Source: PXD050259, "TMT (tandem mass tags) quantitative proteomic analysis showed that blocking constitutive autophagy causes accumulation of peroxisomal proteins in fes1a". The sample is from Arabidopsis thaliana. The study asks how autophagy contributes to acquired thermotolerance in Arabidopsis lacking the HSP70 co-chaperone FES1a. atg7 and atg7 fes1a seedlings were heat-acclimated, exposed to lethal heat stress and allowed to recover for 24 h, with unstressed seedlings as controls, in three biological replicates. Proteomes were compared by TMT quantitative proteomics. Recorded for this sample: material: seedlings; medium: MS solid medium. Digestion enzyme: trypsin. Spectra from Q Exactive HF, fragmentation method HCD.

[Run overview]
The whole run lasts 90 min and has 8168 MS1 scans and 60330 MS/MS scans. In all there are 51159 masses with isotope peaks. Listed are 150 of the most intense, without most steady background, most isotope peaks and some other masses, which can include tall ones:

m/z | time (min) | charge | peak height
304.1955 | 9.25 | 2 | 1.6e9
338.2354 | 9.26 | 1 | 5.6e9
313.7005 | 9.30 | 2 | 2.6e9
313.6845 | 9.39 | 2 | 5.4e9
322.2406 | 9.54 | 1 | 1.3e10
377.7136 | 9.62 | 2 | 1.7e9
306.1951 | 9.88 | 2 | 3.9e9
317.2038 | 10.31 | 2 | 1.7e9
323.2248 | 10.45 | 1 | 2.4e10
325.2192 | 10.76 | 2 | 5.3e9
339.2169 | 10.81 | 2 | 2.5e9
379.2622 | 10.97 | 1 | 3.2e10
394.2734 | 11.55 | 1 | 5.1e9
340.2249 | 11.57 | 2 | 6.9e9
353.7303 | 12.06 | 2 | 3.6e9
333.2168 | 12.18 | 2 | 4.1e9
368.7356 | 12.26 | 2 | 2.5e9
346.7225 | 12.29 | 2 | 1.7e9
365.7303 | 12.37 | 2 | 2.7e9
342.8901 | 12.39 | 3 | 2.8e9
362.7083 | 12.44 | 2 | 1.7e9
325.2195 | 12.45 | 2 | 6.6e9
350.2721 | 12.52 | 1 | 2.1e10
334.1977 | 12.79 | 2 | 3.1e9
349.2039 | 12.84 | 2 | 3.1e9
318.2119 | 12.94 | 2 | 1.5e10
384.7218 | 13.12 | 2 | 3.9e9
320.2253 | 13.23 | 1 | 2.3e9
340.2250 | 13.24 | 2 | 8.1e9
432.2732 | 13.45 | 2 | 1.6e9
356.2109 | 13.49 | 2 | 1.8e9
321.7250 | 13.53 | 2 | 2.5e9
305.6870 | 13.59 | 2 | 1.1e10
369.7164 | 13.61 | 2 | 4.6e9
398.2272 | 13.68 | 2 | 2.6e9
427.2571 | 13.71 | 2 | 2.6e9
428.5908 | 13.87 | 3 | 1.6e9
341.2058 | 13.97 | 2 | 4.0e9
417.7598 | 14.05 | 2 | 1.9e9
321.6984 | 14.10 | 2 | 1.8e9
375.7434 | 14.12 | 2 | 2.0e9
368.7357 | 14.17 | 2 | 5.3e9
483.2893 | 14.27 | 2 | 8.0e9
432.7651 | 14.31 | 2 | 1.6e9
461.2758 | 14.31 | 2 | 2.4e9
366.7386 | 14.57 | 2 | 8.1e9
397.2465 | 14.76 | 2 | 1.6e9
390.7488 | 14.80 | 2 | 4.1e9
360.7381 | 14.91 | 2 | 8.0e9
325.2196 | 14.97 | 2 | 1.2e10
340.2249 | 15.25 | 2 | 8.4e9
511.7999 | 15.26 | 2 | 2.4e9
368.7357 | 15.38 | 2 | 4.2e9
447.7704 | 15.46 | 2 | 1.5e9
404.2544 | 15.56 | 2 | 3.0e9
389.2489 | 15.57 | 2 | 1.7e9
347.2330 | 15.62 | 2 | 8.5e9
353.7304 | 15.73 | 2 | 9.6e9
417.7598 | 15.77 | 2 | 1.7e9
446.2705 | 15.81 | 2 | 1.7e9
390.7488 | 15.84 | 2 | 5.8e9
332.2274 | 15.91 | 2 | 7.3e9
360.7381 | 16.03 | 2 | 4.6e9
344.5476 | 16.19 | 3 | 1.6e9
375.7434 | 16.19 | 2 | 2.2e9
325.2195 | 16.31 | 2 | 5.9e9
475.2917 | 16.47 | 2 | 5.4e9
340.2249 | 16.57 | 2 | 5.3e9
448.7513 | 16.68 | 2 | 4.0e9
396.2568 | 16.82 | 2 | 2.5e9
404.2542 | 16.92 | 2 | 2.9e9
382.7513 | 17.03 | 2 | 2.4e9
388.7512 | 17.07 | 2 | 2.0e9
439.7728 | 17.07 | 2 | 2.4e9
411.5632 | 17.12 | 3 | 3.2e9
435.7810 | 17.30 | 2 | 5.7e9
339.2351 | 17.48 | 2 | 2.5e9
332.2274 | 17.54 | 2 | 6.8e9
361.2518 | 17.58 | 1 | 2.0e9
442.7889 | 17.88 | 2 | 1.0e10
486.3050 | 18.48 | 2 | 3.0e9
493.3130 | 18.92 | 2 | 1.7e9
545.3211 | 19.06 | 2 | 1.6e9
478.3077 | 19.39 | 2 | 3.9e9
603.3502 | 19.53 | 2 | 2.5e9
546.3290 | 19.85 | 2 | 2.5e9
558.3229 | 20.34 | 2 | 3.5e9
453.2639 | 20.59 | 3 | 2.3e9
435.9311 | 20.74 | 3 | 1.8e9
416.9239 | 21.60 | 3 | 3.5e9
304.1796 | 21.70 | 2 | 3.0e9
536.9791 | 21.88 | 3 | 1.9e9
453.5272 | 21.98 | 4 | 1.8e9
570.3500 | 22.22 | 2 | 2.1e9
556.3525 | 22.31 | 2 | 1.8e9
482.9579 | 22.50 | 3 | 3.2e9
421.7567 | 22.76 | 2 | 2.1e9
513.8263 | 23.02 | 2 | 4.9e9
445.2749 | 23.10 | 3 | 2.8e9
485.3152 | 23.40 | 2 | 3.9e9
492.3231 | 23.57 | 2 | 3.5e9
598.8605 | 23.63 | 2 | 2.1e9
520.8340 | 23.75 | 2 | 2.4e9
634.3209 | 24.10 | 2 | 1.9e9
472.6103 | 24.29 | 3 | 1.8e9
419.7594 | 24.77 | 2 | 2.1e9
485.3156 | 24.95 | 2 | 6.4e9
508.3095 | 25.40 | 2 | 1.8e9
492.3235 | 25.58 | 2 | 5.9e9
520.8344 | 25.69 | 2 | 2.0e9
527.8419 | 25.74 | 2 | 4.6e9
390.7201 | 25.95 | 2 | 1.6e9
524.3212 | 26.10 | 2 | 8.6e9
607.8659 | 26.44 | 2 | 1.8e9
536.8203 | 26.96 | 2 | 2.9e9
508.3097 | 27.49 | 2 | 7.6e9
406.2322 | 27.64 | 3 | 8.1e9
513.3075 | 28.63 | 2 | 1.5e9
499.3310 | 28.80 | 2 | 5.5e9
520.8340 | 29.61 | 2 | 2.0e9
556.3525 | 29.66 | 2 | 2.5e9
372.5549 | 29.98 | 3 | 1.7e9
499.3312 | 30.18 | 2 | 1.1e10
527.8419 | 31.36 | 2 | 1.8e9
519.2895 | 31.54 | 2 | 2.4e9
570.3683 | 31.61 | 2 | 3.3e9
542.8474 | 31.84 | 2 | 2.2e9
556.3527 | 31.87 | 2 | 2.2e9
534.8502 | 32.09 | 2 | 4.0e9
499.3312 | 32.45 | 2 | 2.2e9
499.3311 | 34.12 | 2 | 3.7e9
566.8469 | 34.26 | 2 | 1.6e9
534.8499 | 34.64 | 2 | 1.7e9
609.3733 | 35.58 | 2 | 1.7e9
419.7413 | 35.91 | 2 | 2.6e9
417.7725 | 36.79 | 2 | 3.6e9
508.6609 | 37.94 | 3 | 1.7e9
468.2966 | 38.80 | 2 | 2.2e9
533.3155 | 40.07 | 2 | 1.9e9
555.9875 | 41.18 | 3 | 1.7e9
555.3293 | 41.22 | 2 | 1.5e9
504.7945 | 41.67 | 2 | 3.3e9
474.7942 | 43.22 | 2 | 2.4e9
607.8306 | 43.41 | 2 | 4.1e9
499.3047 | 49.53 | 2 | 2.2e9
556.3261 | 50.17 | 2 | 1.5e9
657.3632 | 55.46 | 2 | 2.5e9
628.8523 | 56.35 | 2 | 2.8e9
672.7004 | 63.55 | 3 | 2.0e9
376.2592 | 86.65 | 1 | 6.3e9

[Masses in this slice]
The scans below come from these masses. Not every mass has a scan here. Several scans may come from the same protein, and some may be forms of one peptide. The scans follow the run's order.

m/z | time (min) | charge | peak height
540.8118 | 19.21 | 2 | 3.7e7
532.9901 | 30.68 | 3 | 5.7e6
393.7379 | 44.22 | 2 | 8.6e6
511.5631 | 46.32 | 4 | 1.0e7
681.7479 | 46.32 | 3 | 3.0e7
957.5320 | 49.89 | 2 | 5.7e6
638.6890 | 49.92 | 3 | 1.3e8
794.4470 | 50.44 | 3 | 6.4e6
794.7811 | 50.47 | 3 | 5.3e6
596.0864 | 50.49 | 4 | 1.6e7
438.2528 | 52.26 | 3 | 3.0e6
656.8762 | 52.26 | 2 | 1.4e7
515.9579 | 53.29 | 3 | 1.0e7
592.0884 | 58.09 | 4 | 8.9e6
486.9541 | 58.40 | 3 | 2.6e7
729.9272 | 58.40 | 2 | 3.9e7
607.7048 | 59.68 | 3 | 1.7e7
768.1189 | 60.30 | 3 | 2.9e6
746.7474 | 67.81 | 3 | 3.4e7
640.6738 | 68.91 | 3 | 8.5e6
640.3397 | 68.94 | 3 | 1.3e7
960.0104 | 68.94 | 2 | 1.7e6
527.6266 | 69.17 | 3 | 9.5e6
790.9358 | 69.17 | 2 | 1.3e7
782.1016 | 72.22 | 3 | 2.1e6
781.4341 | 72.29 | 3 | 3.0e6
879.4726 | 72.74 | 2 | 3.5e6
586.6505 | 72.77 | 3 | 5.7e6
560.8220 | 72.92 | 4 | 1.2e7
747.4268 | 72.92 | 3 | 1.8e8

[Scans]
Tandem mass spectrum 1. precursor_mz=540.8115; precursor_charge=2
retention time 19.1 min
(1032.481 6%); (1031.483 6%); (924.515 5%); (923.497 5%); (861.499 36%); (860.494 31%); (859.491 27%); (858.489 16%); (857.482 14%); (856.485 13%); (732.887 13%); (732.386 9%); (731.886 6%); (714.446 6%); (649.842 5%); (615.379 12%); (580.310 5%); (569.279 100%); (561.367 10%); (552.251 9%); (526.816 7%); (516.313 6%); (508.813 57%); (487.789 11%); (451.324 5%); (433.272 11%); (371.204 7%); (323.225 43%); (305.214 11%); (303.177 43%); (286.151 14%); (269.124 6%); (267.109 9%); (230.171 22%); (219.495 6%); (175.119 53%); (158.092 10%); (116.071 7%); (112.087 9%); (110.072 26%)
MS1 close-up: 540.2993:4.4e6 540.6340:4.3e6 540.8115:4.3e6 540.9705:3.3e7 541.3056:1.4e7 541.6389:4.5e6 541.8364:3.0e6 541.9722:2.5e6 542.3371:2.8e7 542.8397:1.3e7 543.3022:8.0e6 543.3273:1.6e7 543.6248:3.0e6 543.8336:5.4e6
Peptide: [+304.2071]-AGM[+15.9949]VVQR
Estimated probability: 0.98
Protein: Mitochondrial outer membrane protein porin 4 (VDAC4, Q9FKM2)
Annotated peaks: [(175.119, "y1"), (303.177, "y2"), (433.272, "b2"), (580.310, "b3"), (158.092, "y1-17"), (286.151, "y2-17"), (516.313, "b3-64"), (615.379, "b4-64"), (714.446, "b5-64"), (508.813, "prec-64^2+"), (112.087, "immonium R-17"), (305.214, "whole tag")]

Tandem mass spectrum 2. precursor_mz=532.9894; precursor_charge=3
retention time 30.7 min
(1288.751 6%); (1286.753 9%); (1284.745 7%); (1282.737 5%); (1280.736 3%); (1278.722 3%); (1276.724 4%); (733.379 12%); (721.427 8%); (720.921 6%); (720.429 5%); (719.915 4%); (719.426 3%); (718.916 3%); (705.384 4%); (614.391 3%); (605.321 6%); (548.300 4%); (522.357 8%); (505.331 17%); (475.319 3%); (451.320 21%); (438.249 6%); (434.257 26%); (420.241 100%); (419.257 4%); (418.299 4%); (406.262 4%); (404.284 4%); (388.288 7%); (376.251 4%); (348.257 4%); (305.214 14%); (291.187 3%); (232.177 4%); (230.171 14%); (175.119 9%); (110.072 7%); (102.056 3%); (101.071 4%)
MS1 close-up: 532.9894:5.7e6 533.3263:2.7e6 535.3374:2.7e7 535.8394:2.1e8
Peptide: [+304.2071]-AVREDSALK[+304.2071]
Estimated probability: 0.75
Next best: something else (prob. 0.25)
Protein: Methylthioribose kinase (MTK, Q9C6D2), if the peptide is right
Annotated peaks: [(451.320, "y1"), (419.257, "y5^2+"), (376.251, "b1"), (475.319, "b2"), (438.249, "b5^2+"), (614.391, "b3-17"), (348.257, "a1"), (102.056, "immonium E"), (305.214, "whole tag")]

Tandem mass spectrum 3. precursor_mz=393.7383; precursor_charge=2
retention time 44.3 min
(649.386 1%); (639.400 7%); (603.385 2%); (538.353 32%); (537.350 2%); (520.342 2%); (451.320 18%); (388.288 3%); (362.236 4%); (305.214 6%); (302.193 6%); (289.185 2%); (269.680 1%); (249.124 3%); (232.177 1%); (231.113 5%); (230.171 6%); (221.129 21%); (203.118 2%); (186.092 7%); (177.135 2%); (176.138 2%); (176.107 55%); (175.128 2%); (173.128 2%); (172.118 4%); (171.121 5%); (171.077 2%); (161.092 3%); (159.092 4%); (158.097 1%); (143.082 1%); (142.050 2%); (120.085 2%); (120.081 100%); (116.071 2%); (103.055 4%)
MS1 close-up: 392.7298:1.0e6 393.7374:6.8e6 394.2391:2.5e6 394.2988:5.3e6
Peptide: no peptide assigned

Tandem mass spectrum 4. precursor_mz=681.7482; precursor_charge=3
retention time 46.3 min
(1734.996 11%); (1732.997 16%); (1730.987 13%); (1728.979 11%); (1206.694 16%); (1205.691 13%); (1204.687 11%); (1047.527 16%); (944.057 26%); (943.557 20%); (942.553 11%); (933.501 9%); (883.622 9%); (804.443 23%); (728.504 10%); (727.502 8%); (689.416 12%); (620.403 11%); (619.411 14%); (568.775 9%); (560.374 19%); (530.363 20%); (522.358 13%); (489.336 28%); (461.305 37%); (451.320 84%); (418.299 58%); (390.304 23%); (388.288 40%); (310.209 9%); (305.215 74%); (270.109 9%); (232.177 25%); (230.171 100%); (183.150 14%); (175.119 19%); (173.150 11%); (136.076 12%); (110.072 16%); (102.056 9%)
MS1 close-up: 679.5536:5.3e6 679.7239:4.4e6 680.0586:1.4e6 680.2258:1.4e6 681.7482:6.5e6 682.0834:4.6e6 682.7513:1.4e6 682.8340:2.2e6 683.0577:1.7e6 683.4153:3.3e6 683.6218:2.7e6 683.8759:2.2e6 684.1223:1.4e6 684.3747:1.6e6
Peptide: [+304.2071]-LAAEDENIK[+304.2071]K[+304.2071]
Estimated probability: 0.99
Protein: Neurofilament protein-like protein (At3g05900, F4J9K9)
Annotated peaks: [(451.320, "y1"), (883.622, "y2"), (620.403, "y5^2+"), (418.299, "b1"), (489.336, "b2"), (560.374, "b3"), (689.416, "b4"), (804.443, "b5"), (1047.527, "b7"), (390.304, "a1"), (102.056, "immonium E"), (305.215, "whole tag")]

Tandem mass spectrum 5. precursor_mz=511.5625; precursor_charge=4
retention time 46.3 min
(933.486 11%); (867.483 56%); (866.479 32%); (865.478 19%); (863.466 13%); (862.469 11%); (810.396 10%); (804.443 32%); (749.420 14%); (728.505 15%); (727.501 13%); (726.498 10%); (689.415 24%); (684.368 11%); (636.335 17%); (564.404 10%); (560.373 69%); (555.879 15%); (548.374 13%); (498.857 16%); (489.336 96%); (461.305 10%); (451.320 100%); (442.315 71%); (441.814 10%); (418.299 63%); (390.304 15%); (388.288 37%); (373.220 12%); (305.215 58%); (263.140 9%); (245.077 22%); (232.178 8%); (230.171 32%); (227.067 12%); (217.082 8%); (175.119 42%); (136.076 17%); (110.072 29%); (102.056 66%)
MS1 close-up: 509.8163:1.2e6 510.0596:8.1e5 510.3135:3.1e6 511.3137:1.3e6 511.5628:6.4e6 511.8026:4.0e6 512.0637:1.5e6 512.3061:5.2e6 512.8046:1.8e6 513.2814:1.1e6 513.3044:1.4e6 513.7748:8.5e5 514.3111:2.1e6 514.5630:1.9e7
The same neutral mass as scan 4, in a different charge state and at about the same time. Shared peaks include scan 4's b1, b2, b3, b4, b5 and y1.
Peptide: [+304.2071]-LAAEDENIK[+304.2071]K[+304.2071]
Estimated probability: 0.99
Protein: Neurofilament protein-like protein (At3g05900, F4J9K9)
Annotated peaks: [(451.320, "y1"), (442.315, "y2^2+"), (498.857, "y3^2+"), (555.879, "y4^2+"), (418.299, "b1"), (489.336, "b2"), (560.373, "b3"), (689.415, "b4"), (804.443, "b5"), (933.486, "b6"), (390.304, "a1"), (217.082, "internal ED-28"), (227.067, "internal ED-18"), (245.077, "internal ED"), (102.056, "immonium E"), (305.215, "whole tag")]

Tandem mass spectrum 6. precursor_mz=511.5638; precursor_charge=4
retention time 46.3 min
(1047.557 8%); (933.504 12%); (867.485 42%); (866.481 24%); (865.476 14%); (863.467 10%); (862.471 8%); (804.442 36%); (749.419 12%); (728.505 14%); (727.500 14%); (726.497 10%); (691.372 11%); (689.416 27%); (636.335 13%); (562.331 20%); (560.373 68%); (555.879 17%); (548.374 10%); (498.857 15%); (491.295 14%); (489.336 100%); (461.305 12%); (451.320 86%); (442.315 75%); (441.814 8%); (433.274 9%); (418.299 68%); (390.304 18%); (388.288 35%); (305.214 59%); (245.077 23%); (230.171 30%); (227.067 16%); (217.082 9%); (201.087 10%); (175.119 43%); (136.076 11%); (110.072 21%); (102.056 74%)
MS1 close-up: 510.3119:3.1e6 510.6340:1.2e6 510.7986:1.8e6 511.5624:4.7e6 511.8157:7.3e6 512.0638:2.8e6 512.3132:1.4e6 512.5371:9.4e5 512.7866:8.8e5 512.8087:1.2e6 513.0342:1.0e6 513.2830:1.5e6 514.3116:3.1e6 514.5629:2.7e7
The same neutral mass as scan 4, at another charge and at about the same time. The peaks in common include that scan's b1, b2, b3, b4, b5 and y1.
Peptide: [+304.2071]-LAAEDENIK[+304.2071]K[+304.2071]
Estimated probability: 0.99
Protein: Neurofilament protein-like protein (At3g05900, F4J9K9)
Annotated peaks: [(451.320, "y1"), (442.315, "y2^2+"), (498.857, "y3^2+"), (555.879, "y4^2+"), (418.299, "b1"), (489.336, "b2"), (560.373, "b3"), (689.416, "b4"), (804.442, "b5"), (390.304, "a1"), (201.087, "internal AE"), (217.082, "internal ED-28"), (227.067, "internal ED-18"), (245.077, "internal ED"), (102.056, "immonium E"), (305.214, "whole tag")]

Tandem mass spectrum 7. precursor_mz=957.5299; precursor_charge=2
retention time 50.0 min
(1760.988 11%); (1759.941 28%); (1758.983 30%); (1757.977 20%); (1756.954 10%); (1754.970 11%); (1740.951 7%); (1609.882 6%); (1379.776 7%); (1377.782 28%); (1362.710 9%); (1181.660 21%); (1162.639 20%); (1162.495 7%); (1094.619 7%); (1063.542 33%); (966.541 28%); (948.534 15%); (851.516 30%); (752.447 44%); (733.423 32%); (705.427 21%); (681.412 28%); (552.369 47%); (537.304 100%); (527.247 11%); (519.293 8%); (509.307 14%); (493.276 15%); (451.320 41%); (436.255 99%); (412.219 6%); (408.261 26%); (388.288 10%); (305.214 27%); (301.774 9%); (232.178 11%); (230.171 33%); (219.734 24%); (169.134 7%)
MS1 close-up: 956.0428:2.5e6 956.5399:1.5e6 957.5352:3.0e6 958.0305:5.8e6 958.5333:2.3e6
Peptide: [+304.2071]-MTPVSQDVAETK[+304.2071]
Estimated probability: 0.99
Protein: UTP--glucose-1-phosphate uridylyltransferase 2 (UGP2, Q9M9P3)
Annotated peaks: [(451.320, "y1"), (552.369, "y2"), (681.412, "y3"), (752.447, "y4"), (851.516, "y5"), (966.541, "y6"), (436.255, "b1"), (537.304, "b2"), (733.423, "b4"), (1063.542, "b7"), (519.293, "b2-18"), (408.261, "a1"), (509.307, "a2"), (705.427, "a4"), (948.534, "prec-18^2+"), (412.219, "internal PVSQ"), (527.247, "internal PVSQD"), (305.214, "whole tag")]

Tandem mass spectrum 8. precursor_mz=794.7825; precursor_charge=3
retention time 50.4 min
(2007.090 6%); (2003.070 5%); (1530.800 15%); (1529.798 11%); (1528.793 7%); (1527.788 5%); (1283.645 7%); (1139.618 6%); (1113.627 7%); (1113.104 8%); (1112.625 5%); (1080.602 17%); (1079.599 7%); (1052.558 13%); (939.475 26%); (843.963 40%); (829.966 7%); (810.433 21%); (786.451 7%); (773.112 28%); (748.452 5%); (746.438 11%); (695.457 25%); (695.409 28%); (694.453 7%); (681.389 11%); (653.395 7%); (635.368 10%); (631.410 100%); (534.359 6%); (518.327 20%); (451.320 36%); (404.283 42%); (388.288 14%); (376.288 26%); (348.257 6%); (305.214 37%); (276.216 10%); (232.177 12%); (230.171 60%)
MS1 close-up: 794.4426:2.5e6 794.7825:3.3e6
Peptide: [+304.2071]-VNYEEISK[+304.2071]DPM[+15.9949]K[+304.2071] as its M+1 isotope
Estimated probability: 0.99
Protein: ATP-dependent Clp protease proteolytic subunit 4, chloroplastic (CLPP4, Q94B60)
Annotated peaks: [(451.320, "y1"), (695.409, "y3"), (404.283, "b1"), (518.327, "b2"), (681.389, "b3"), (810.433, "b4"), (939.475, "b5"), (1052.558, "b6"), (786.451, "b8^2+"), (843.963, "b9^2+"), (534.359, "y2-64"), (631.410, "y3-64"), (746.438, "y4-64"), (376.288, "a1"), (653.395, "a3"), (773.112, "prec-64^3+"), (635.368, "internal SK[+304.2071]D"), (748.452, "internal ISK[+304.2071]D"), (305.214, "whole tag")]

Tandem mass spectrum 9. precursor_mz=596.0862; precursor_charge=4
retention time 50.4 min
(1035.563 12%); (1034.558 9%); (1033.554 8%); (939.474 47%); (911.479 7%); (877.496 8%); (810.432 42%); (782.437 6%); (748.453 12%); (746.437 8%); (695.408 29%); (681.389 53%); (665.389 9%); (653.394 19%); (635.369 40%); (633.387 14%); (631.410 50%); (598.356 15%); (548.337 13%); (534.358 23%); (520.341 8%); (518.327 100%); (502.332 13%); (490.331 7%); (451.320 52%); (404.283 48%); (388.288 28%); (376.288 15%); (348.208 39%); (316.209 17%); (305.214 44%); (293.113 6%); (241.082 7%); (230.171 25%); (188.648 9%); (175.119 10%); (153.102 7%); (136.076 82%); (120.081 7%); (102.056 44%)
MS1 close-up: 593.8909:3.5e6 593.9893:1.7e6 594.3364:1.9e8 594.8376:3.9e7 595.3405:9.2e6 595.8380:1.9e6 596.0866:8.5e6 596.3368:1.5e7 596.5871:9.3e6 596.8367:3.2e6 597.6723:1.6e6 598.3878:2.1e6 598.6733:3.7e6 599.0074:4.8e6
Peptide: [+304.2071]-VNYEEISK[+304.2071]DPM[+15.9949]K[+304.2071]
Estimated probability: 0.99
Protein: ATP-dependent Clp protease proteolytic subunit 4, chloroplastic (CLPP4, Q94B60)
Annotated peaks: [(451.320, "y1"), (598.356, "y2"), (695.408, "y3"), (348.208, "y3^2+"), (665.389, "y6^2+"), (404.283, "b1"), (518.327, "b2"), (681.389, "b3"), (810.432, "b4"), (939.474, "b5"), (534.358, "y2-64"), (631.410, "y3-64"), (316.209, "y3-64^2+"), (746.437, "y4-64"), (633.387, "y6-64^2+"), (1034.558, "b6-18"), (376.288, "a1"), (490.331, "a2"), (653.394, "a3"), (782.437, "a4"), (911.479, "a5"), (293.113, "internal YE"), (502.332, "internal SK[+304.2071]-18"), (520.341, "internal SK[+304.2071]"), (548.337, "internal K[+304.2071]D"), (635.369, "internal SK[+304.2071]D"), (748.453, "internal ISK[+304.2071]D"), (102.056, "immonium E"), (136.076, "immonium Y"), (305.214, "whole tag"), (1035.563, "b6-18 isotope")]

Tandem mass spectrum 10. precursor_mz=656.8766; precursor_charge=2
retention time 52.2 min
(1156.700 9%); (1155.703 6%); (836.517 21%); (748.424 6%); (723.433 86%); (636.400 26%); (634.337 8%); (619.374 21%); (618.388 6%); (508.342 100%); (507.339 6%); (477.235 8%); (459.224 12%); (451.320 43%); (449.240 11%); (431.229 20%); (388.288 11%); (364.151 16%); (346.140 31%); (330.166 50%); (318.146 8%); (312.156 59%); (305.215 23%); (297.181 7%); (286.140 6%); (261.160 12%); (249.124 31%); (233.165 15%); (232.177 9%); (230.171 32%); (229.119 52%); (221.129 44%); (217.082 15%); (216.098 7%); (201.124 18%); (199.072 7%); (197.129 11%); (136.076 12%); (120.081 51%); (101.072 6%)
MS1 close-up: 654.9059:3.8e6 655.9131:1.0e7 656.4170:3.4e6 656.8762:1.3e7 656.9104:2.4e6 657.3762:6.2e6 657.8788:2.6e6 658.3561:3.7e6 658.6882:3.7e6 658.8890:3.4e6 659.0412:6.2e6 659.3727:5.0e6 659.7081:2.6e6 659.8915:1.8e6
Peptide: LDTFLSQGK[+304.2071]
Estimated probability: 0.99
Protein: UTP--glucose-1-phosphate uridylyltransferase 2 (UGP2, Q9M9P3)
Annotated peaks: [(451.320, "y1"), (508.342, "y2"), (636.400, "y3"), (723.433, "y4"), (836.517, "y5"), (229.119, "b2"), (330.166, "b3"), (477.235, "b4"), (618.388, "y3-18"), (619.374, "y3-17"), (312.156, "b3-18"), (459.224, "b4-18"), (201.124, "a2"), (449.240, "a4"), (199.072, "internal DT-18"), (216.098, "internal SQ"), (217.082, "internal DT"), (221.129, "internal TF-28"), (233.165, "internal FL-28"), (249.124, "internal TF"), (261.160, "internal FL"), (346.140, "internal DTF-18"), (364.151, "internal DTF"), (101.072, "immonium Q"), (120.081, "immonium F"), (305.215, "whole tag")]

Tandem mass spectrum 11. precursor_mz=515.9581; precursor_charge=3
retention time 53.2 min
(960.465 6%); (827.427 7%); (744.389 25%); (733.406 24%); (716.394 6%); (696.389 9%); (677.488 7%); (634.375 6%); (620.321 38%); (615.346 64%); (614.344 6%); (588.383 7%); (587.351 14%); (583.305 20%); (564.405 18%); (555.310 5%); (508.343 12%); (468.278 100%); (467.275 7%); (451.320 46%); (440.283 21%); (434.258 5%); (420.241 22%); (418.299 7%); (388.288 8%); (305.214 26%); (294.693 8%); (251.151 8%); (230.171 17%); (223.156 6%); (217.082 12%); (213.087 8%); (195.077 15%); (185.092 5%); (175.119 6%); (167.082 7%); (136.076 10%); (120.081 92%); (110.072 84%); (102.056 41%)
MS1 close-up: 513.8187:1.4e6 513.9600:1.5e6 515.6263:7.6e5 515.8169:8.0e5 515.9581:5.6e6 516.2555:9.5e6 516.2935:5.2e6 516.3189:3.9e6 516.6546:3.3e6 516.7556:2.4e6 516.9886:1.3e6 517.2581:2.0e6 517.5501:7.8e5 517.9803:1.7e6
Peptide: [+304.2071]-DYIFDHK[+304.2071]
Estimated probability: 0.98
Protein: Mitochondrial outer membrane protein porin 4 (VDAC4, Q9FKM2)
Annotated peaks: [(451.320, "y1"), (588.383, "y2"), (294.693, "y2^2+"), (420.241, "b1"), (583.305, "b2"), (696.389, "b3"), (555.310, "a2"), (110.072, "immonium H"), (120.081, "immonium F"), (136.076, "immonium Y"), (305.214, "whole tag")]

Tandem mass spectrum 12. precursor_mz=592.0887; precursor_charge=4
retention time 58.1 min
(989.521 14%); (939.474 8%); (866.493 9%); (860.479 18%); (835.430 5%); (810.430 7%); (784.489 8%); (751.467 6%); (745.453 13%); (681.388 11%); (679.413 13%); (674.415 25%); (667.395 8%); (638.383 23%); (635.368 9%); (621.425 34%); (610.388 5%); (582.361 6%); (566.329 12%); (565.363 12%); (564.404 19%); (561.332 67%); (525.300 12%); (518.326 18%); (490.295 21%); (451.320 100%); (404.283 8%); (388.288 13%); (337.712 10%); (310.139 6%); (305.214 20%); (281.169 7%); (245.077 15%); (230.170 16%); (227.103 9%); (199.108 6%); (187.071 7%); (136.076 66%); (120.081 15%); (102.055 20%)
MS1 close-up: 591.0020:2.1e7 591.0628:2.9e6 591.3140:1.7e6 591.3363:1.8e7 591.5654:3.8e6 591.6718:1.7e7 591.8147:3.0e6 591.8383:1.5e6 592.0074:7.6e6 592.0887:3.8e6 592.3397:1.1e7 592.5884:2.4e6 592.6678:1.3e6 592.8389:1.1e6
Compared with scan 9, the neutral mass is about 15.99 Da lighter. Shared peaks include that scan's b1, b2, b3, b4, b5 and y1. Moved by the same mass: that scan's y2 to 582.361, y3 to 679.413.
Peptide: [+304.2071]-VNYEEISK[+304.2071]DPMK[+304.2071]
Estimated probability: 0.99
Protein: ATP-dependent Clp protease proteolytic subunit 4, chloroplastic (CLPP4, Q94B60)
Annotated peaks: [(451.320, "y1"), (582.361, "y2"), (679.413, "y3"), (404.283, "b1"), (518.326, "b2"), (681.388, "b3"), (810.430, "b4"), (939.474, "b5"), (635.368, "internal SK[+304.2071]D"), (102.055, "immonium E"), (136.076, "immonium Y"), (305.214, "whole tag")]
Apparently also in the isolation window: [+304.2071]-GQALADEYGIK[+304.2071] (3+), giving b2 490.295, b3 561.332, y2 564.404, y3 621.425, b4 674.415, b5 745.453, y4 784.489, b6 860.479, b7 989.521

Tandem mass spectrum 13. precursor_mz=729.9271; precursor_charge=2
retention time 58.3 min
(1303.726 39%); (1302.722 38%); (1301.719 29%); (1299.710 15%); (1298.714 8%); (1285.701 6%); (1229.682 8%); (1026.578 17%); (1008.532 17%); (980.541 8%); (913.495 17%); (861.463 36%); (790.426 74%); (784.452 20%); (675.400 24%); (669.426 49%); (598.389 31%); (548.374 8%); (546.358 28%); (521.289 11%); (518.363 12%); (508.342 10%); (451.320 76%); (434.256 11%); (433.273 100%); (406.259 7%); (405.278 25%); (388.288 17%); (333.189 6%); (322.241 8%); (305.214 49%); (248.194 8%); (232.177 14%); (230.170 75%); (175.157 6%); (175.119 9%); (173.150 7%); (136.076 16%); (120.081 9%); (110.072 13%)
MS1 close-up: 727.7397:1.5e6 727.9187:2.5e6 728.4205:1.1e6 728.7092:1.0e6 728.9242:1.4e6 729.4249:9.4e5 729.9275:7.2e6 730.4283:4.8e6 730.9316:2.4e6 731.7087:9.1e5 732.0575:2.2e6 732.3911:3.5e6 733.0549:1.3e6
Peptide: [+304.2071]-QIEDAFK[+304.2071]
Estimated probability: 0.99
Protein: V-type proton ATPase subunit F (VHA-F, Q9ZQX4)
Annotated peaks: [(451.320, "y1"), (598.389, "y2"), (669.426, "y3"), (784.452, "y4"), (913.495, "y5"), (1026.578, "y6"), (433.273, "b1"), (546.358, "b2"), (675.400, "b3"), (790.426, "b4"), (861.463, "b5"), (1008.532, "b6"), (405.278, "a1"), (518.363, "a2"), (980.541, "a6"), (120.081, "immonium F"), (305.214, "whole tag")]

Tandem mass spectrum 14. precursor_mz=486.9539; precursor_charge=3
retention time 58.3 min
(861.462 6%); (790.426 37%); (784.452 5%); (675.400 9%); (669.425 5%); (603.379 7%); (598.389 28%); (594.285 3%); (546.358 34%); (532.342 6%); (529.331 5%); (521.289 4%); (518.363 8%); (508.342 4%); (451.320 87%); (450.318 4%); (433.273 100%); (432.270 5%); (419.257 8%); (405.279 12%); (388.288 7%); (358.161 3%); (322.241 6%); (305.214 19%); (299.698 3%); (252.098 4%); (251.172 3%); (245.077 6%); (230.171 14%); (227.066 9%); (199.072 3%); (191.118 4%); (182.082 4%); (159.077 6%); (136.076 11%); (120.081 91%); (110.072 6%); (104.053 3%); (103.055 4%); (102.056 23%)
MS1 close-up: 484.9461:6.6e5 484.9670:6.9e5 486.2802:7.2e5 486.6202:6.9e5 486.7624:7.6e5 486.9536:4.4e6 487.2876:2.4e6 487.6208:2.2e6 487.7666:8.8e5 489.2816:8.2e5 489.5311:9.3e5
Same neutral mass as scan 13, at another charge and at about the same time. The peaks in common include that scan's b2, b3, b4, b5, y1, y2, y3 and y4.
Peptide: [+304.2071]-QIEDAFK[+304.2071]
Estimated probability: 0.99
Protein: V-type proton ATPase subunit F (VHA-F, Q9ZQX4)
Annotated peaks: [(451.320, "y1"), (598.389, "y2"), (299.698, "y2^2+"), (669.425, "y3"), (784.452, "y4"), (433.273, "b1"), (546.358, "b2"), (675.400, "b3"), (790.426, "b4"), (861.462, "b5"), (529.331, "b2-17"), (405.279, "a1"), (518.363, "a2"), (227.066, "internal ED-18"), (245.077, "internal ED"), (358.161, "internal IED"), (102.056, "immonium E"), (120.081, "immonium F"), (305.214, "whole tag")]

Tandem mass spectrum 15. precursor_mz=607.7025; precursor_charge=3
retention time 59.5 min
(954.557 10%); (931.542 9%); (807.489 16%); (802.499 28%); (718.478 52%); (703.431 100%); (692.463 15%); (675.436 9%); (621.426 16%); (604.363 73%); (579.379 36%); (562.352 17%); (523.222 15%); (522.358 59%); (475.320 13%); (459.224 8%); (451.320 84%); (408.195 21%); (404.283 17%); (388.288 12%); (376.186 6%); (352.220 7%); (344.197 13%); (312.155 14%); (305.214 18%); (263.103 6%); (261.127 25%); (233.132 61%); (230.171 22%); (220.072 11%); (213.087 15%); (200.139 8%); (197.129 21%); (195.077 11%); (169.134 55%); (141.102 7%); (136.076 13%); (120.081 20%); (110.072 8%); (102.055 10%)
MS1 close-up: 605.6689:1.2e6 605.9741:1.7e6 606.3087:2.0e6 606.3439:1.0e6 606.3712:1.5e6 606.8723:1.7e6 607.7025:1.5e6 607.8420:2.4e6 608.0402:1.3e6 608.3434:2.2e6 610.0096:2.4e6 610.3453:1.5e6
Peptide: [+304.2071]-VAEVVETAPVAK[+304.2071]
Estimated probability: 0.99
Protein: Neurofilament protein-like protein (At3g05900, F4J9K9)
Annotated peaks: [(451.320, "y1"), (522.358, "y2"), (621.426, "y3"), (718.478, "y4"), (404.283, "b1"), (475.320, "b2"), (604.363, "b3"), (703.431, "b4"), (802.499, "b5"), (931.542, "b6"), (675.436, "a4"), (169.134, "internal PV-28"), (197.129, "internal PV"), (102.055, "immonium E"), (305.214, "whole tag")]

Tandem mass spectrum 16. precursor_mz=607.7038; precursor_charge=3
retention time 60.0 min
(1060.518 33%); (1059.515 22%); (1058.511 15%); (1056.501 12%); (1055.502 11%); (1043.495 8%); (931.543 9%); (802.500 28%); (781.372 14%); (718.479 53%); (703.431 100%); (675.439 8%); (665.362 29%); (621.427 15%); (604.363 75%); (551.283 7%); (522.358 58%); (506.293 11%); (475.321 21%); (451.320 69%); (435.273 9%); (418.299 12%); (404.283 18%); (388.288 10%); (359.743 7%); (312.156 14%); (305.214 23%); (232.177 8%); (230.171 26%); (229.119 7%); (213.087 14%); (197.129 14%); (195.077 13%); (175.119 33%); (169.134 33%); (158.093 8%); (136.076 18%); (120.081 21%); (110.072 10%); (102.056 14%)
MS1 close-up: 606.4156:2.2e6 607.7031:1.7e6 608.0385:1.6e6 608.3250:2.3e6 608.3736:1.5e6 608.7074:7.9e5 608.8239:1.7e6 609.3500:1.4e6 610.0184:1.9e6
Same precursor as scan 15. Shared peaks include that scan's b3, b4, b5, b6, y1, y2, y3 and y4.
Peptide: [+304.2071]-VAEVVETAPVAK[+304.2071]
Estimated probability: 0.99
Protein: Neurofilament protein-like protein (At3g05900, F4J9K9)
Annotated peaks: [(451.320, "y1"), (522.358, "y2"), (621.427, "y3"), (718.479, "y4"), (359.743, "y4^2+"), (404.283, "b1"), (475.321, "b2"), (604.363, "b3"), (703.431, "b4"), (802.500, "b5"), (931.543, "b6"), (675.439, "a4"), (169.134, "internal PV-28"), (197.129, "internal PV"), (229.119, "internal EV"), (102.056, "immonium E"), (305.214, "whole tag")]

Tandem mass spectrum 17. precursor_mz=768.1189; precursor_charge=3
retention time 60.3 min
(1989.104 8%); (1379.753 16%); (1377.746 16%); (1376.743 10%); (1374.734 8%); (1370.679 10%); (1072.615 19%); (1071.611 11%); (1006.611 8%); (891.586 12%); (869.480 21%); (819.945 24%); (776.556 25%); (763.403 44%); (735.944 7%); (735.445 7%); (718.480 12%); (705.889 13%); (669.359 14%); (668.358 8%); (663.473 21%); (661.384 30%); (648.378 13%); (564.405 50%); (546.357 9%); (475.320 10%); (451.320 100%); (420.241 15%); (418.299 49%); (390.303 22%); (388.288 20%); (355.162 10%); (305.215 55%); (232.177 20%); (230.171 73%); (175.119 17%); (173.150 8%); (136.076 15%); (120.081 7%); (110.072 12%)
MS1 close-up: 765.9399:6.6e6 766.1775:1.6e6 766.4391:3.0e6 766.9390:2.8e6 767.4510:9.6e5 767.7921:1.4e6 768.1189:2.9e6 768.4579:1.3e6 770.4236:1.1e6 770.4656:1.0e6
Peptide: [+304.2071]-IGADK[+304.2071]SDDDLVIK[+304.2071] as its M+1 isotope
Estimated probability: 0.99
Protein: Methylthioribose kinase (MTK, Q9C6D2)
Annotated peaks: [(451.320, "y1"), (564.405, "y2"), (663.473, "y3"), (776.556, "y4"), (891.586, "y5"), (1006.611, "y6"), (418.299, "b1"), (475.320, "b2"), (546.357, "b3"), (661.384, "b4"), (648.378, "b7^2+"), (705.889, "b8^2+"), (763.403, "b9^2+"), (819.945, "b10^2+"), (869.480, "b11^2+"), (390.303, "a1"), (305.215, "whole tag")]

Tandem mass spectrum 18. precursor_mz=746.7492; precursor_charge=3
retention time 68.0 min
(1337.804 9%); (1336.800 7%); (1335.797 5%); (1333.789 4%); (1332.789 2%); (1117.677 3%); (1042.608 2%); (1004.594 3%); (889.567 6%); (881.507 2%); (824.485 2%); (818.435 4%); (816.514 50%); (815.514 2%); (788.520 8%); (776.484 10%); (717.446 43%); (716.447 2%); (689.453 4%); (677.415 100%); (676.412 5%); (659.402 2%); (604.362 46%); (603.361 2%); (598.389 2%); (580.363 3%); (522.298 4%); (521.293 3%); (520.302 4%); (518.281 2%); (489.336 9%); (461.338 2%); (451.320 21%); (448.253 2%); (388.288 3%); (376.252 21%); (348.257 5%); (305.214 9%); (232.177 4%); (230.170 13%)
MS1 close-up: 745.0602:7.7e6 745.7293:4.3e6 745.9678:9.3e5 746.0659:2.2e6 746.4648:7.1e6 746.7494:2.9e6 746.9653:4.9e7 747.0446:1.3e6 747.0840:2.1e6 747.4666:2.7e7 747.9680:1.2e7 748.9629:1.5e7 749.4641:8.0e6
Peptide: [+304.2071]-TNPSNPSIELGPEFK[+304.2071]
Estimated probability: 0.90
Protein: UTP--glucose-1-phosphate uridylyltransferase 2 (UGP2, Q9M9P3)
Annotated peaks: [(451.320, "y1"), (598.389, "y2"), (824.485, "y4"), (881.507, "y5"), (520.302, "b2"), (818.435, "b5"), (305.214, "whole tag")]

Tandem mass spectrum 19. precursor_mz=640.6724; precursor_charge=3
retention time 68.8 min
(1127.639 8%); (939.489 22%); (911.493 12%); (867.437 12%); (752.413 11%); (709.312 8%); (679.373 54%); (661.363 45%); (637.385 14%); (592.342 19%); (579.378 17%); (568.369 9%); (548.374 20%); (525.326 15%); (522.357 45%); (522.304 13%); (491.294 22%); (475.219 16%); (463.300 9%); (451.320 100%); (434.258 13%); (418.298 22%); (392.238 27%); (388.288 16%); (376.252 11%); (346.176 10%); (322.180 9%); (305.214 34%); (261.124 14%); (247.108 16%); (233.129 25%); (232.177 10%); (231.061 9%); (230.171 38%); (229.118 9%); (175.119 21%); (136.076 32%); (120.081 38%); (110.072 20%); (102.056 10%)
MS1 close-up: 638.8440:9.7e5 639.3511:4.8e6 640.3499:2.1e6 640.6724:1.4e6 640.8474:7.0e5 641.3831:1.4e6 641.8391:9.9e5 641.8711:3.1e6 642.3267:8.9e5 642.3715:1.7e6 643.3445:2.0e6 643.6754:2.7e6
Peptide: [+304.2071]-WTSPYLDDDAK[+304.2071] as its M+1 isotope
Estimated probability: 0.99
Protein: Methylthioribose kinase (MTK, Q9C6D2)
Annotated peaks: [(451.320, "y1"), (522.357, "y2"), (637.385, "y3"), (752.413, "y4"), (867.437, "y5"), (491.294, "b1"), (592.342, "b2"), (679.373, "b3"), (939.489, "b5"), (661.363, "b3-18"), (463.300, "a1"), (911.493, "a5"), (229.118, "internal LD"), (231.061, "internal DD"), (233.129, "internal PY-28"), (261.124, "internal PY"), (136.076, "immonium Y"), (305.214, "whole tag")]

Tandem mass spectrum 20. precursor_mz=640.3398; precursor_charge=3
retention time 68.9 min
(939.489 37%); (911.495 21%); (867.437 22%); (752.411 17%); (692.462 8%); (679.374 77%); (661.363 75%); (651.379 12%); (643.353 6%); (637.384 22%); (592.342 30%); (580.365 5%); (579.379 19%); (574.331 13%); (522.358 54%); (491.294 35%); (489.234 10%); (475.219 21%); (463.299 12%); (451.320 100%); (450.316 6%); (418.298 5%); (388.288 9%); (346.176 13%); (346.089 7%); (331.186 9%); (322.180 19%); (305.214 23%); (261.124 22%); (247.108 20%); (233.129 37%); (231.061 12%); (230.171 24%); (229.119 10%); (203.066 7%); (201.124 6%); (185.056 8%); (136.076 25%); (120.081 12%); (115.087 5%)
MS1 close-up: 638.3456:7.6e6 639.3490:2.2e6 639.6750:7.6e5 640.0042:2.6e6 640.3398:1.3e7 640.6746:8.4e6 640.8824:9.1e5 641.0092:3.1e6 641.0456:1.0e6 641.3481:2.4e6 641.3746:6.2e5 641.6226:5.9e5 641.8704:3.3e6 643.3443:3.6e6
Peptide: [+304.2071]-WTSPYLDDDAK[+304.2071]
Estimated probability: 0.99
Protein: Methylthioribose kinase (MTK, Q9C6D2)
Annotated peaks: [(451.320, "y1"), (522.358, "y2"), (637.384, "y3"), (752.411, "y4"), (867.437, "y5"), (491.294, "b1"), (592.342, "b2"), (679.374, "b3"), (939.489, "b5"), (574.331, "b2-18"), (661.363, "b3-18"), (463.299, "a1"), (651.379, "a3"), (911.495, "a5"), (201.124, "internal LD-28"), (203.066, "internal DD-28"), (229.119, "internal LD"), (231.061, "internal DD"), (233.129, "internal PY-28"), (261.124, "internal PY"), (346.089, "internal DDD"), (489.234, "internal PYLD"), (136.076, "immonium Y"), (305.214, "whole tag")]

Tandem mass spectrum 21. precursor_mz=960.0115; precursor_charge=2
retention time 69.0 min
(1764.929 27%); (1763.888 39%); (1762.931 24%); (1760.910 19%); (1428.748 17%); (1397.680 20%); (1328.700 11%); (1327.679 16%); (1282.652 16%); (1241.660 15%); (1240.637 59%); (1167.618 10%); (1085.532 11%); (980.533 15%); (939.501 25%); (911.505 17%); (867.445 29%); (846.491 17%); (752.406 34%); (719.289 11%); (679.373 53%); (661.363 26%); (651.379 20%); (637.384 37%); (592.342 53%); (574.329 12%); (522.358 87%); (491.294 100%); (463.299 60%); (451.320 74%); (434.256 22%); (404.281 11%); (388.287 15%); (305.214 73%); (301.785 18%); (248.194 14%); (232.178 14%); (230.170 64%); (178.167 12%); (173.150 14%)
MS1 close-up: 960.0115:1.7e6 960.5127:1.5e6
The same neutral mass as scan 20, in a different charge state and at about the same time. The peaks in common include that scan's b2, b3, b5, y1, y2, y3, y4 and y5.
Peptide: [+304.2071]-WTSPYLDDDAK[+304.2071]
Estimated probability: 0.99
Protein: Methylthioribose kinase (MTK, Q9C6D2)
Annotated peaks: [(451.320, "y1"), (522.358, "y2"), (637.384, "y3"), (752.406, "y4"), (867.445, "y5"), (980.533, "y6"), (1240.637, "y8"), (1327.679, "y9"), (491.294, "b1"), (592.342, "b2"), (679.373, "b3"), (939.501, "b5"), (1167.618, "b7"), (1282.652, "b8"), (1397.680, "b9"), (574.329, "b2-18"), (661.363, "b3-18"), (463.299, "a1"), (651.379, "a3"), (719.289, "internal PYLDDD"), (305.214, "whole tag")]

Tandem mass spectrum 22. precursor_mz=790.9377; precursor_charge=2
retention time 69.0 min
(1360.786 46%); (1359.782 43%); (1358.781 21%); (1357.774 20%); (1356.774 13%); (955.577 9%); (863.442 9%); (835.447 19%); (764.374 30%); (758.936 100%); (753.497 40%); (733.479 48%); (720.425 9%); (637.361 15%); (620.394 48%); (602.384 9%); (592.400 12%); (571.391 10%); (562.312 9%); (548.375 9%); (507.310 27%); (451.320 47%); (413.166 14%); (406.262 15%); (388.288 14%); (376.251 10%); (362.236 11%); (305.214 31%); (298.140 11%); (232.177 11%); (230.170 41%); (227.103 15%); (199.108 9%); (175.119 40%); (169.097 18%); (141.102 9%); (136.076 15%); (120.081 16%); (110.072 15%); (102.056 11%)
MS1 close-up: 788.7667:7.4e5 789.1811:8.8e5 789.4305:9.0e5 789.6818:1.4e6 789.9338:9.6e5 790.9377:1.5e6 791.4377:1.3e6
Peptide: [+304.2071]-GAESDVM[+15.9949]GLLLR
Estimated probability: 0.90
Protein: ATP-dependent Clp protease proteolytic subunit 4, chloroplastic (CLPP4, Q94B60)
Annotated peaks: [(175.119, "y1"), (571.391, "y5"), (362.236, "b1"), (562.312, "b3"), (764.374, "b5"), (863.442, "b6"), (753.497, "y7-64"), (835.447, "a6"), (758.936, "prec-64^2+"), (102.056, "immonium E"), (305.214, "whole tag")]

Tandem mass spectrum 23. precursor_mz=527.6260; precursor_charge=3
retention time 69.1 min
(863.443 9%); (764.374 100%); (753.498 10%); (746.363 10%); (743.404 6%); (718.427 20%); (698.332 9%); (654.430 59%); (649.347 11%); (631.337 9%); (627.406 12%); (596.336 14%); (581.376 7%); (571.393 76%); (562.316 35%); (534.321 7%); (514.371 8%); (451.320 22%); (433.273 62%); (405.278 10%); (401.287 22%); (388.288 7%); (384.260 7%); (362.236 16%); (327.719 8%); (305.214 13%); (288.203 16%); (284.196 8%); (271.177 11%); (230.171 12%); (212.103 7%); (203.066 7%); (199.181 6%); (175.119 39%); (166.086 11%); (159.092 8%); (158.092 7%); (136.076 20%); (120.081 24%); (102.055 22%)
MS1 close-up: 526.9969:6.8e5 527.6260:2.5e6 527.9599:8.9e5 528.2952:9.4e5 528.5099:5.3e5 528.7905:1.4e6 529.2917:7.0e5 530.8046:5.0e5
Same neutral mass as scan 22, at another charge and at about the same time. Recurring here: scan 22's b1, b3, b5, b6, y1 and y5.
Peptide: [+304.2071]-GAESDVM[+15.9949]GLLLR
Estimated probability: 0.99
Protein: ATP-dependent Clp protease proteolytic subunit 4, chloroplastic (CLPP4, Q94B60)
Annotated peaks: [(175.119, "y1"), (288.203, "y2"), (401.287, "y3"), (514.371, "y4"), (571.393, "y5"), (718.427, "y6"), (362.236, "b1"), (433.273, "b2"), (562.316, "b3"), (649.347, "b4"), (764.374, "b5"), (863.443, "b6"), (158.092, "y1-17"), (271.177, "y2-17"), (384.260, "y3-17"), (654.430, "y6-64"), (753.498, "y7-64"), (631.337, "b4-18"), (746.363, "b5-18"), (405.278, "a2"), (534.321, "a3"), (203.066, "internal SD"), (284.196, "internal GLL"), (102.055, "immonium E"), (305.214, "whole tag")]

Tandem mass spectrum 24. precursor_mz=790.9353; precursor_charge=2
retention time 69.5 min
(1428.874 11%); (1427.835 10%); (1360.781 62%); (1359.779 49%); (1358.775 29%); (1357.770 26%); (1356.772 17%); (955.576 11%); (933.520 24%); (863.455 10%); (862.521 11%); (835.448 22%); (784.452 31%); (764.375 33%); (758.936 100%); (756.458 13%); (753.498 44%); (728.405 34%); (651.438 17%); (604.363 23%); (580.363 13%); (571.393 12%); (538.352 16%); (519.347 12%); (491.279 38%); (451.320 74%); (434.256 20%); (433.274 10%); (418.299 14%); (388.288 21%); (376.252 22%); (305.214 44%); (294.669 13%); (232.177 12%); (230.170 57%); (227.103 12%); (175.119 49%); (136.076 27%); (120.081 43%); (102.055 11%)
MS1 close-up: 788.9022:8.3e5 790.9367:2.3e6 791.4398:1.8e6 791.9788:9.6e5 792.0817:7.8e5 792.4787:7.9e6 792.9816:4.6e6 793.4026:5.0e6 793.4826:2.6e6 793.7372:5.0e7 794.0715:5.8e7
Same neutral mass as scan 23, at another charge and at about the same time. Recurring here: scan 23's b2, b5, y1 and y5.
Peptide: [+304.2071]-GAESDVM[+15.9949]GLLLR
Estimated probability: 0.90
Protein: ATP-dependent Clp protease proteolytic subunit 4, chloroplastic (CLPP4, Q94B60)
Annotated peaks: [(175.119, "y1"), (571.393, "y5"), (433.274, "b2"), (764.375, "b5"), (753.498, "y7-64"), (758.936, "prec-64^2+"), (102.055, "immonium E"), (305.214, "whole tag")]

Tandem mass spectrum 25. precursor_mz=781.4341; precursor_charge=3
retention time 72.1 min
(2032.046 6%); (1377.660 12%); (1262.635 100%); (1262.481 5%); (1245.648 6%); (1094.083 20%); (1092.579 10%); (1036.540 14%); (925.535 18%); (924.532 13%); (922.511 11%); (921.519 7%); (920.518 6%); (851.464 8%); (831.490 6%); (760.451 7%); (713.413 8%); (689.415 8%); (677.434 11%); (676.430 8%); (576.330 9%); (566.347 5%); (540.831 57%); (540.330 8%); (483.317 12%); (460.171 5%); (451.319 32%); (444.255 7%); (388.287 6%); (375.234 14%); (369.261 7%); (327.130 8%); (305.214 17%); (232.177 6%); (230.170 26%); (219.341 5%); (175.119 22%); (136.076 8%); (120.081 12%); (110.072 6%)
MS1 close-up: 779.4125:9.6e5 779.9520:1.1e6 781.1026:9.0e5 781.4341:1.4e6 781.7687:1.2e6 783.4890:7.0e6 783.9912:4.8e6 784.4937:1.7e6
Peptide: [+304.2071]-K[+304.2071]LDDPENASFLESIR
Estimated probability: 0.99
Protein: Plant UBX domain-containing protein 4 (PUX4, Q8RWU7)
Annotated peaks: [(175.119, "y1"), (375.234, "y3"), (851.464, "y7"), (1036.540, "y9"), (1262.635, "y11"), (1377.660, "y12"), (369.261, "b1^2+"), (483.317, "b3^2+"), (540.831, "b4^2+"), (120.081, "immonium F"), (305.214, "whole tag")]
Apparently also in the isolation window: [+304.2071]-EAALAATPSDSPTIFDK[+304.2071] (3+), giving y1 451.319, y2 566.347, b3 576.330, b4 689.415, y3 713.413, b5 760.451, b6 831.490

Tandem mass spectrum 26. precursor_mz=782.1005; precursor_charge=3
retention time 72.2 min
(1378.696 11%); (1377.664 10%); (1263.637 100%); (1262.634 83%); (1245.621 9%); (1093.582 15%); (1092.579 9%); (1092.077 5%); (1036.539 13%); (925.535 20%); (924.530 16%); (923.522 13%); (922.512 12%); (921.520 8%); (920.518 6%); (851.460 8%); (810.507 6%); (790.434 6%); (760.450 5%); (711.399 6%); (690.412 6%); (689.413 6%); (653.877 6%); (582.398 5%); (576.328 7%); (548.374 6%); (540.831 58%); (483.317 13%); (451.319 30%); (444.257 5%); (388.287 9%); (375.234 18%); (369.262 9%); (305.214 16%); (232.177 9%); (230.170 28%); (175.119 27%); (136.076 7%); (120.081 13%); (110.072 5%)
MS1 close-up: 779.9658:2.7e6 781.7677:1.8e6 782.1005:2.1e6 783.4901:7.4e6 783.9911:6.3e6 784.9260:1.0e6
Peptide: [+304.2071]-K[+304.2071]LDDPENASFLESIR as its M+2 isotope
Estimated probability: 0.99
Protein: Plant UBX domain-containing protein 4 (PUX4, Q8RWU7)
Annotated peaks: [(175.119, "y1"), (375.234, "y3"), (851.460, "y7"), (1036.539, "y9"), (1262.634, "y11"), (1377.664, "y12"), (369.262, "b1^2+"), (483.317, "b3^2+"), (540.831, "b4^2+"), (653.877, "b6^2+"), (1245.621, "y11-17"), (120.081, "immonium F"), (305.214, "whole tag"), (1263.637, "y11 isotope")]

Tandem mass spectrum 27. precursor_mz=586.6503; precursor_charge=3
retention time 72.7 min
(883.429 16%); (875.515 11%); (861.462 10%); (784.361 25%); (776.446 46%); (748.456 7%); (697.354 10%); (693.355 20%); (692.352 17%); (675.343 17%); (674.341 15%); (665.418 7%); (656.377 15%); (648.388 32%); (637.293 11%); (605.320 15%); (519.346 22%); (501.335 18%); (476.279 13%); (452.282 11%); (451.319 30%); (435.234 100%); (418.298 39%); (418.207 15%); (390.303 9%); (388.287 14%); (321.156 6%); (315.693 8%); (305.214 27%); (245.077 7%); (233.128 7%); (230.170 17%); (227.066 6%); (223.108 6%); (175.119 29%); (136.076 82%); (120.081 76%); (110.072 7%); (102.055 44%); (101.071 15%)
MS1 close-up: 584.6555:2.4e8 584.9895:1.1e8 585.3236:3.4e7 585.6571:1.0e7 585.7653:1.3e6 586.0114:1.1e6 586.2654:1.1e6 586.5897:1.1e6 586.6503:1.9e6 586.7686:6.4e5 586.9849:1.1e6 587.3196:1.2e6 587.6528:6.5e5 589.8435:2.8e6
Peptide: [+304.2071]-LTEQVVFSDPYR
Estimated probability: 0.99
Protein: Methylthioribose kinase (MTK, Q9C6D2)
Annotated peaks: [(175.119, "y1"), (435.234, "y3"), (637.293, "y5"), (784.361, "y6"), (883.429, "y7"), (418.298, "b1"), (519.346, "b2"), (648.388, "b3"), (776.446, "b4"), (875.515, "b5"), (321.156, "y2-17"), (418.207, "y3-17"), (501.335, "b2-18"), (390.303, "a1"), (748.456, "a4"), (101.071, "immonium Q"), (102.055, "immonium E"), (120.081, "immonium F"), (136.076, "immonium Y"), (305.214, "whole tag")]

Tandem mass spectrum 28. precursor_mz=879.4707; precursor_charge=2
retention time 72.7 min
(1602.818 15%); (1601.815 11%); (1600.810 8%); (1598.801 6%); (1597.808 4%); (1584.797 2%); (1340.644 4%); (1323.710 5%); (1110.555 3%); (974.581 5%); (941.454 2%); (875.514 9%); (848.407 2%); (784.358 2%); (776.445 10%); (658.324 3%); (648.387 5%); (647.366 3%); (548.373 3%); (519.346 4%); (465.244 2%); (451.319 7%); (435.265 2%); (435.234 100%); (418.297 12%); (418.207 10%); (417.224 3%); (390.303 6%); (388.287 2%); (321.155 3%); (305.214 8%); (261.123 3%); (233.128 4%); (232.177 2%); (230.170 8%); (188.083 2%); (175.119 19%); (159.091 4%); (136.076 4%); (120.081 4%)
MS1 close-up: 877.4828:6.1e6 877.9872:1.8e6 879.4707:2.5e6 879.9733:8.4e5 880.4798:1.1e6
The same neutral mass as scan 27, in a different charge state and at about the same time. Recurring here: scan 27's b1, b2, b3, b4, b5, y1, y3 and y6.
Peptide: [+304.2071]-LTEQVVFSDPYR
Estimated probability: 0.99
Protein: Methylthioribose kinase (MTK, Q9C6D2)
Annotated peaks: [(175.119, "y1"), (435.234, "y3"), (784.358, "y6"), (1110.555, "y9"), (1340.644, "y11"), (418.297, "b1"), (519.346, "b2"), (648.387, "b3"), (776.445, "b4"), (875.514, "b5"), (974.581, "b6"), (1323.710, "b9"), (321.155, "y2-17"), (417.224, "y3-18"), (418.207, "y3-17"), (390.303, "a1"), (233.128, "internal PY-28"), (261.123, "internal PY"), (120.081, "immonium F"), (136.076, "immonium Y"), (305.214, "whole tag")]

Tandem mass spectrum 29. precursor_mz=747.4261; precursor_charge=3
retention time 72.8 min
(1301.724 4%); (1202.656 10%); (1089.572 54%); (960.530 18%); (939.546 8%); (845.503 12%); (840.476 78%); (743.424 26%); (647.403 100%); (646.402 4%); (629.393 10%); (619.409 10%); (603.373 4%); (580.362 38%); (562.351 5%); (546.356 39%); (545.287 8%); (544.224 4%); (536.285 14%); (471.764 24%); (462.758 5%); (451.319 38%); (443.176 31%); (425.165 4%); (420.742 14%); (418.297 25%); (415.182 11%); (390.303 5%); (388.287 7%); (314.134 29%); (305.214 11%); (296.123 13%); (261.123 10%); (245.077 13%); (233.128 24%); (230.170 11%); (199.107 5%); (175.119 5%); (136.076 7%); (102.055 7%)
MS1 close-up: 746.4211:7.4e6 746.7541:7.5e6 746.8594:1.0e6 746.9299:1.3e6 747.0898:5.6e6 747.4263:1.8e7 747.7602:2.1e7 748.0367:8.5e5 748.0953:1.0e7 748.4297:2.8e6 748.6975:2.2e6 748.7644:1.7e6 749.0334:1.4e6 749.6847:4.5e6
Peptide: [+304.2071]-IQTPTDEIVVPYEK[+304.2071]
Estimated probability: 0.99
Protein: UTP--glucose-1-phosphate uridylyltransferase 2 (UGP2, Q9M9P3)
Annotated peaks: [(451.319, "y1"), (580.362, "y2"), (743.424, "y3"), (840.476, "y4"), (420.742, "y4^2+"), (939.546, "y5"), (418.297, "b1"), (546.356, "b2"), (647.403, "b3"), (845.503, "b5"), (960.530, "b6"), (1089.572, "b7"), (1202.656, "b8"), (1301.724, "b9"), (562.351, "y2-18"), (629.393, "b3-18"), (390.303, "a1"), (619.409, "a3"), (199.107, "internal TP"), (233.128, "internal PY-28"), (245.077, "internal DE"), (261.123, "internal PY"), (296.123, "internal PTD-18"), (314.134, "internal PTD"), (415.182, "internal TPTD"), (443.176, "internal PTDE"), (102.055, "immonium E"), (136.076, "immonium Y"), (305.214, "whole tag")]

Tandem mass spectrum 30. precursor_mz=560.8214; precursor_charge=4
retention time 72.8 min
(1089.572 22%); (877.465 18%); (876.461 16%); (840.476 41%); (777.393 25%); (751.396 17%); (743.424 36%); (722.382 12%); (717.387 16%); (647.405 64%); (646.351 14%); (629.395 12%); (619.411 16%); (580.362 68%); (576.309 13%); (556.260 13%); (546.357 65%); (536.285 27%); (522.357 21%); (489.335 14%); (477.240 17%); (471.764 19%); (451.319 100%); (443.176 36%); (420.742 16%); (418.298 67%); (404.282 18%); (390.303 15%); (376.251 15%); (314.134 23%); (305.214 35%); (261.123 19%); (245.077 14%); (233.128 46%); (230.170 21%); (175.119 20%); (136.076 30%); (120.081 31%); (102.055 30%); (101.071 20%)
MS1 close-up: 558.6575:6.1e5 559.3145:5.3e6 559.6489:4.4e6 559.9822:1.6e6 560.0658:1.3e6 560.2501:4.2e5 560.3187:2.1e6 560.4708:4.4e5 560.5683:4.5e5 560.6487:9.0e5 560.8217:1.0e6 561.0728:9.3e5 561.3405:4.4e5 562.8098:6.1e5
The same neutral mass as scan 29, at another charge and at about the same time. Recurring here: that scan's b2, b3, b7, y1, y2, y3, y4 and y4^2+.
Peptide: [+304.2071]-IQTPTDEIVVPYEK[+304.2071]
Estimated probability: 0.99
Protein: UTP--glucose-1-phosphate uridylyltransferase 2 (UGP2, Q9M9P3)
Annotated peaks: [(451.319, "y1"), (580.362, "y2"), (743.424, "y3"), (840.476, "y4"), (420.742, "y4^2+"), (418.298, "b1"), (546.357, "b2"), (647.405, "b3"), (1089.572, "b7"), (629.395, "b3-18"), (390.303, "a1"), (619.411, "a3"), (233.128, "internal PY-28"), (245.077, "internal DE"), (261.123, "internal PY"), (314.134, "internal PTD"), (443.176, "internal PTDE"), (556.260, "internal PTDEI"), (101.071, "immonium Q"), (102.055, "immonium E"), (136.076, "immonium Y"), (305.214, "whole tag")]

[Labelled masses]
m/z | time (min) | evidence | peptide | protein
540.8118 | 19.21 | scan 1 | [+304.2071]-AGM[+15.9949]VVQR | VDAC4
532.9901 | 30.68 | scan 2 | [+304.2071]-AVREDSALK[+304.2071] (uncertain) | MTK, if the peptide is right
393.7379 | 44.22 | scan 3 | unassigned | -
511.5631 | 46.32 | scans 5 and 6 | [+304.2071]-LAAEDENIK[+304.2071]K[+304.2071] | Neurofilament protein-like protein (F4J9K9)
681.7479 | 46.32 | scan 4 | [+304.2071]-LAAEDENIK[+304.2071]K[+304.2071] | Neurofilament protein-like protein (F4J9K9)
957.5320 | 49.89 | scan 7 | [+304.2071]-MTPVSQDVAETK[+304.2071] | UGP2
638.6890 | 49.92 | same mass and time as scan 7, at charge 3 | [+304.2071]-MTPVSQDVAETK[+304.2071] | UGP2
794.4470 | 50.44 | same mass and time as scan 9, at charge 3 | [+304.2071]-VNYEEISK[+304.2071]DPM[+15.9949]K[+304.2071] | CLPP4
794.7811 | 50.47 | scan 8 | [+304.2071]-VNYEEISK[+304.2071]DPM[+15.9949]K[+304.2071] as its M+1 isotope | CLPP4
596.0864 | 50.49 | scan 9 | [+304.2071]-VNYEEISK[+304.2071]DPM[+15.9949]K[+304.2071] | CLPP4
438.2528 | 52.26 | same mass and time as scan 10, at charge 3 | LDTFLSQGK[+304.2071] | UGP2
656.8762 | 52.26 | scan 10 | LDTFLSQGK[+304.2071] | UGP2
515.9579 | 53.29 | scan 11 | [+304.2071]-DYIFDHK[+304.2071] | VDAC4
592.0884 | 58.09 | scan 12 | [+304.2071]-VNYEEISK[+304.2071]DPMK[+304.2071] | CLPP4
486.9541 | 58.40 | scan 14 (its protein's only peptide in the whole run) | [+304.2071]-QIEDAFK[+304.2071] | VHA-F (rests on one peptide)
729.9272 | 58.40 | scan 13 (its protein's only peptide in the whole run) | [+304.2071]-QIEDAFK[+304.2071] | VHA-F (rests on one peptide)
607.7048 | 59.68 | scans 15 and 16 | [+304.2071]-VAEVVETAPVAK[+304.2071] | Neurofilament protein-like protein (F4J9K9)
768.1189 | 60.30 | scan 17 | [+304.2071]-IGADK[+304.2071]SDDDLVIK[+304.2071] as its M+1 isotope | MTK
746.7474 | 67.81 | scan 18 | [+304.2071]-TNPSNPSIELGPEFK[+304.2071] | UGP2
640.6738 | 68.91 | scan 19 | [+304.2071]-WTSPYLDDDAK[+304.2071] as its M+1 isotope | MTK
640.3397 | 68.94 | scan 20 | [+304.2071]-WTSPYLDDDAK[+304.2071] | MTK
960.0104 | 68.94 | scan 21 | [+304.2071]-WTSPYLDDDAK[+304.2071] | MTK
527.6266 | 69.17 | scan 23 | [+304.2071]-GAESDVM[+15.9949]GLLLR | CLPP4
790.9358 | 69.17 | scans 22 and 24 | [+304.2071]-GAESDVM[+15.9949]GLLLR | CLPP4
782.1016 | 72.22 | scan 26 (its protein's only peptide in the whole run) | [+304.2071]-K[+304.2071]LDDPENASFLESIR as its M+2 isotope | PUX4 (rests on one peptide)
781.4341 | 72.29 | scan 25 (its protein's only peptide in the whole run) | [+304.2071]-K[+304.2071]LDDPENASFLESIR | PUX4 (rests on one peptide)
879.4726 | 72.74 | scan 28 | [+304.2071]-LTEQVVFSDPYR | MTK
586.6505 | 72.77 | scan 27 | [+304.2071]-LTEQVVFSDPYR | MTK
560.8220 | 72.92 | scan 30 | [+304.2071]-IQTPTDEIVVPYEK[+304.2071] | UGP2
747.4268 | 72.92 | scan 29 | [+304.2071]-IQTPTDEIVVPYEK[+304.2071] | UGP2

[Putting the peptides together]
- Scans 1 and 11: 2 peptides of Mitochondrial outer membrane protein porin 4 (VDAC4, Q9FKM2). These scans cover residues 22-28 and 235-241 of its 274 residues.
- Scans 4, 5, 6, 15 and 16: 2 peptides of Neurofilament protein-like protein (At3g05900, F4J9K9). These scans cover residues 551-560 and 600-611 of its 673 residues.
- Scans 7, 10, 18, 29 and 30: 4 peptides of UTP--glucose-1-phosphate uridylyltransferase 2 (UGP2, Q9M9P3). These scans cover residues 49-74, 205-213 and 387-401 of its 469 residues.
- Scans 8, 9, 12, 22, 23 and 24: 2 peptides of ATP-dependent Clp protease proteolytic subunit 4, chloroplastic (CLPP4, Q94B60). These scans cover residues 75-86 and 269-280 of its 292 residues.
- Scans 17, 19, 20, 21, 27 and 28: 3 peptides of Methylthioribose kinase (MTK, Q9C6D2). These scans cover residues 28-40, 180-191 and 198-208 of its 420 residues. Scan 2 may belong here too.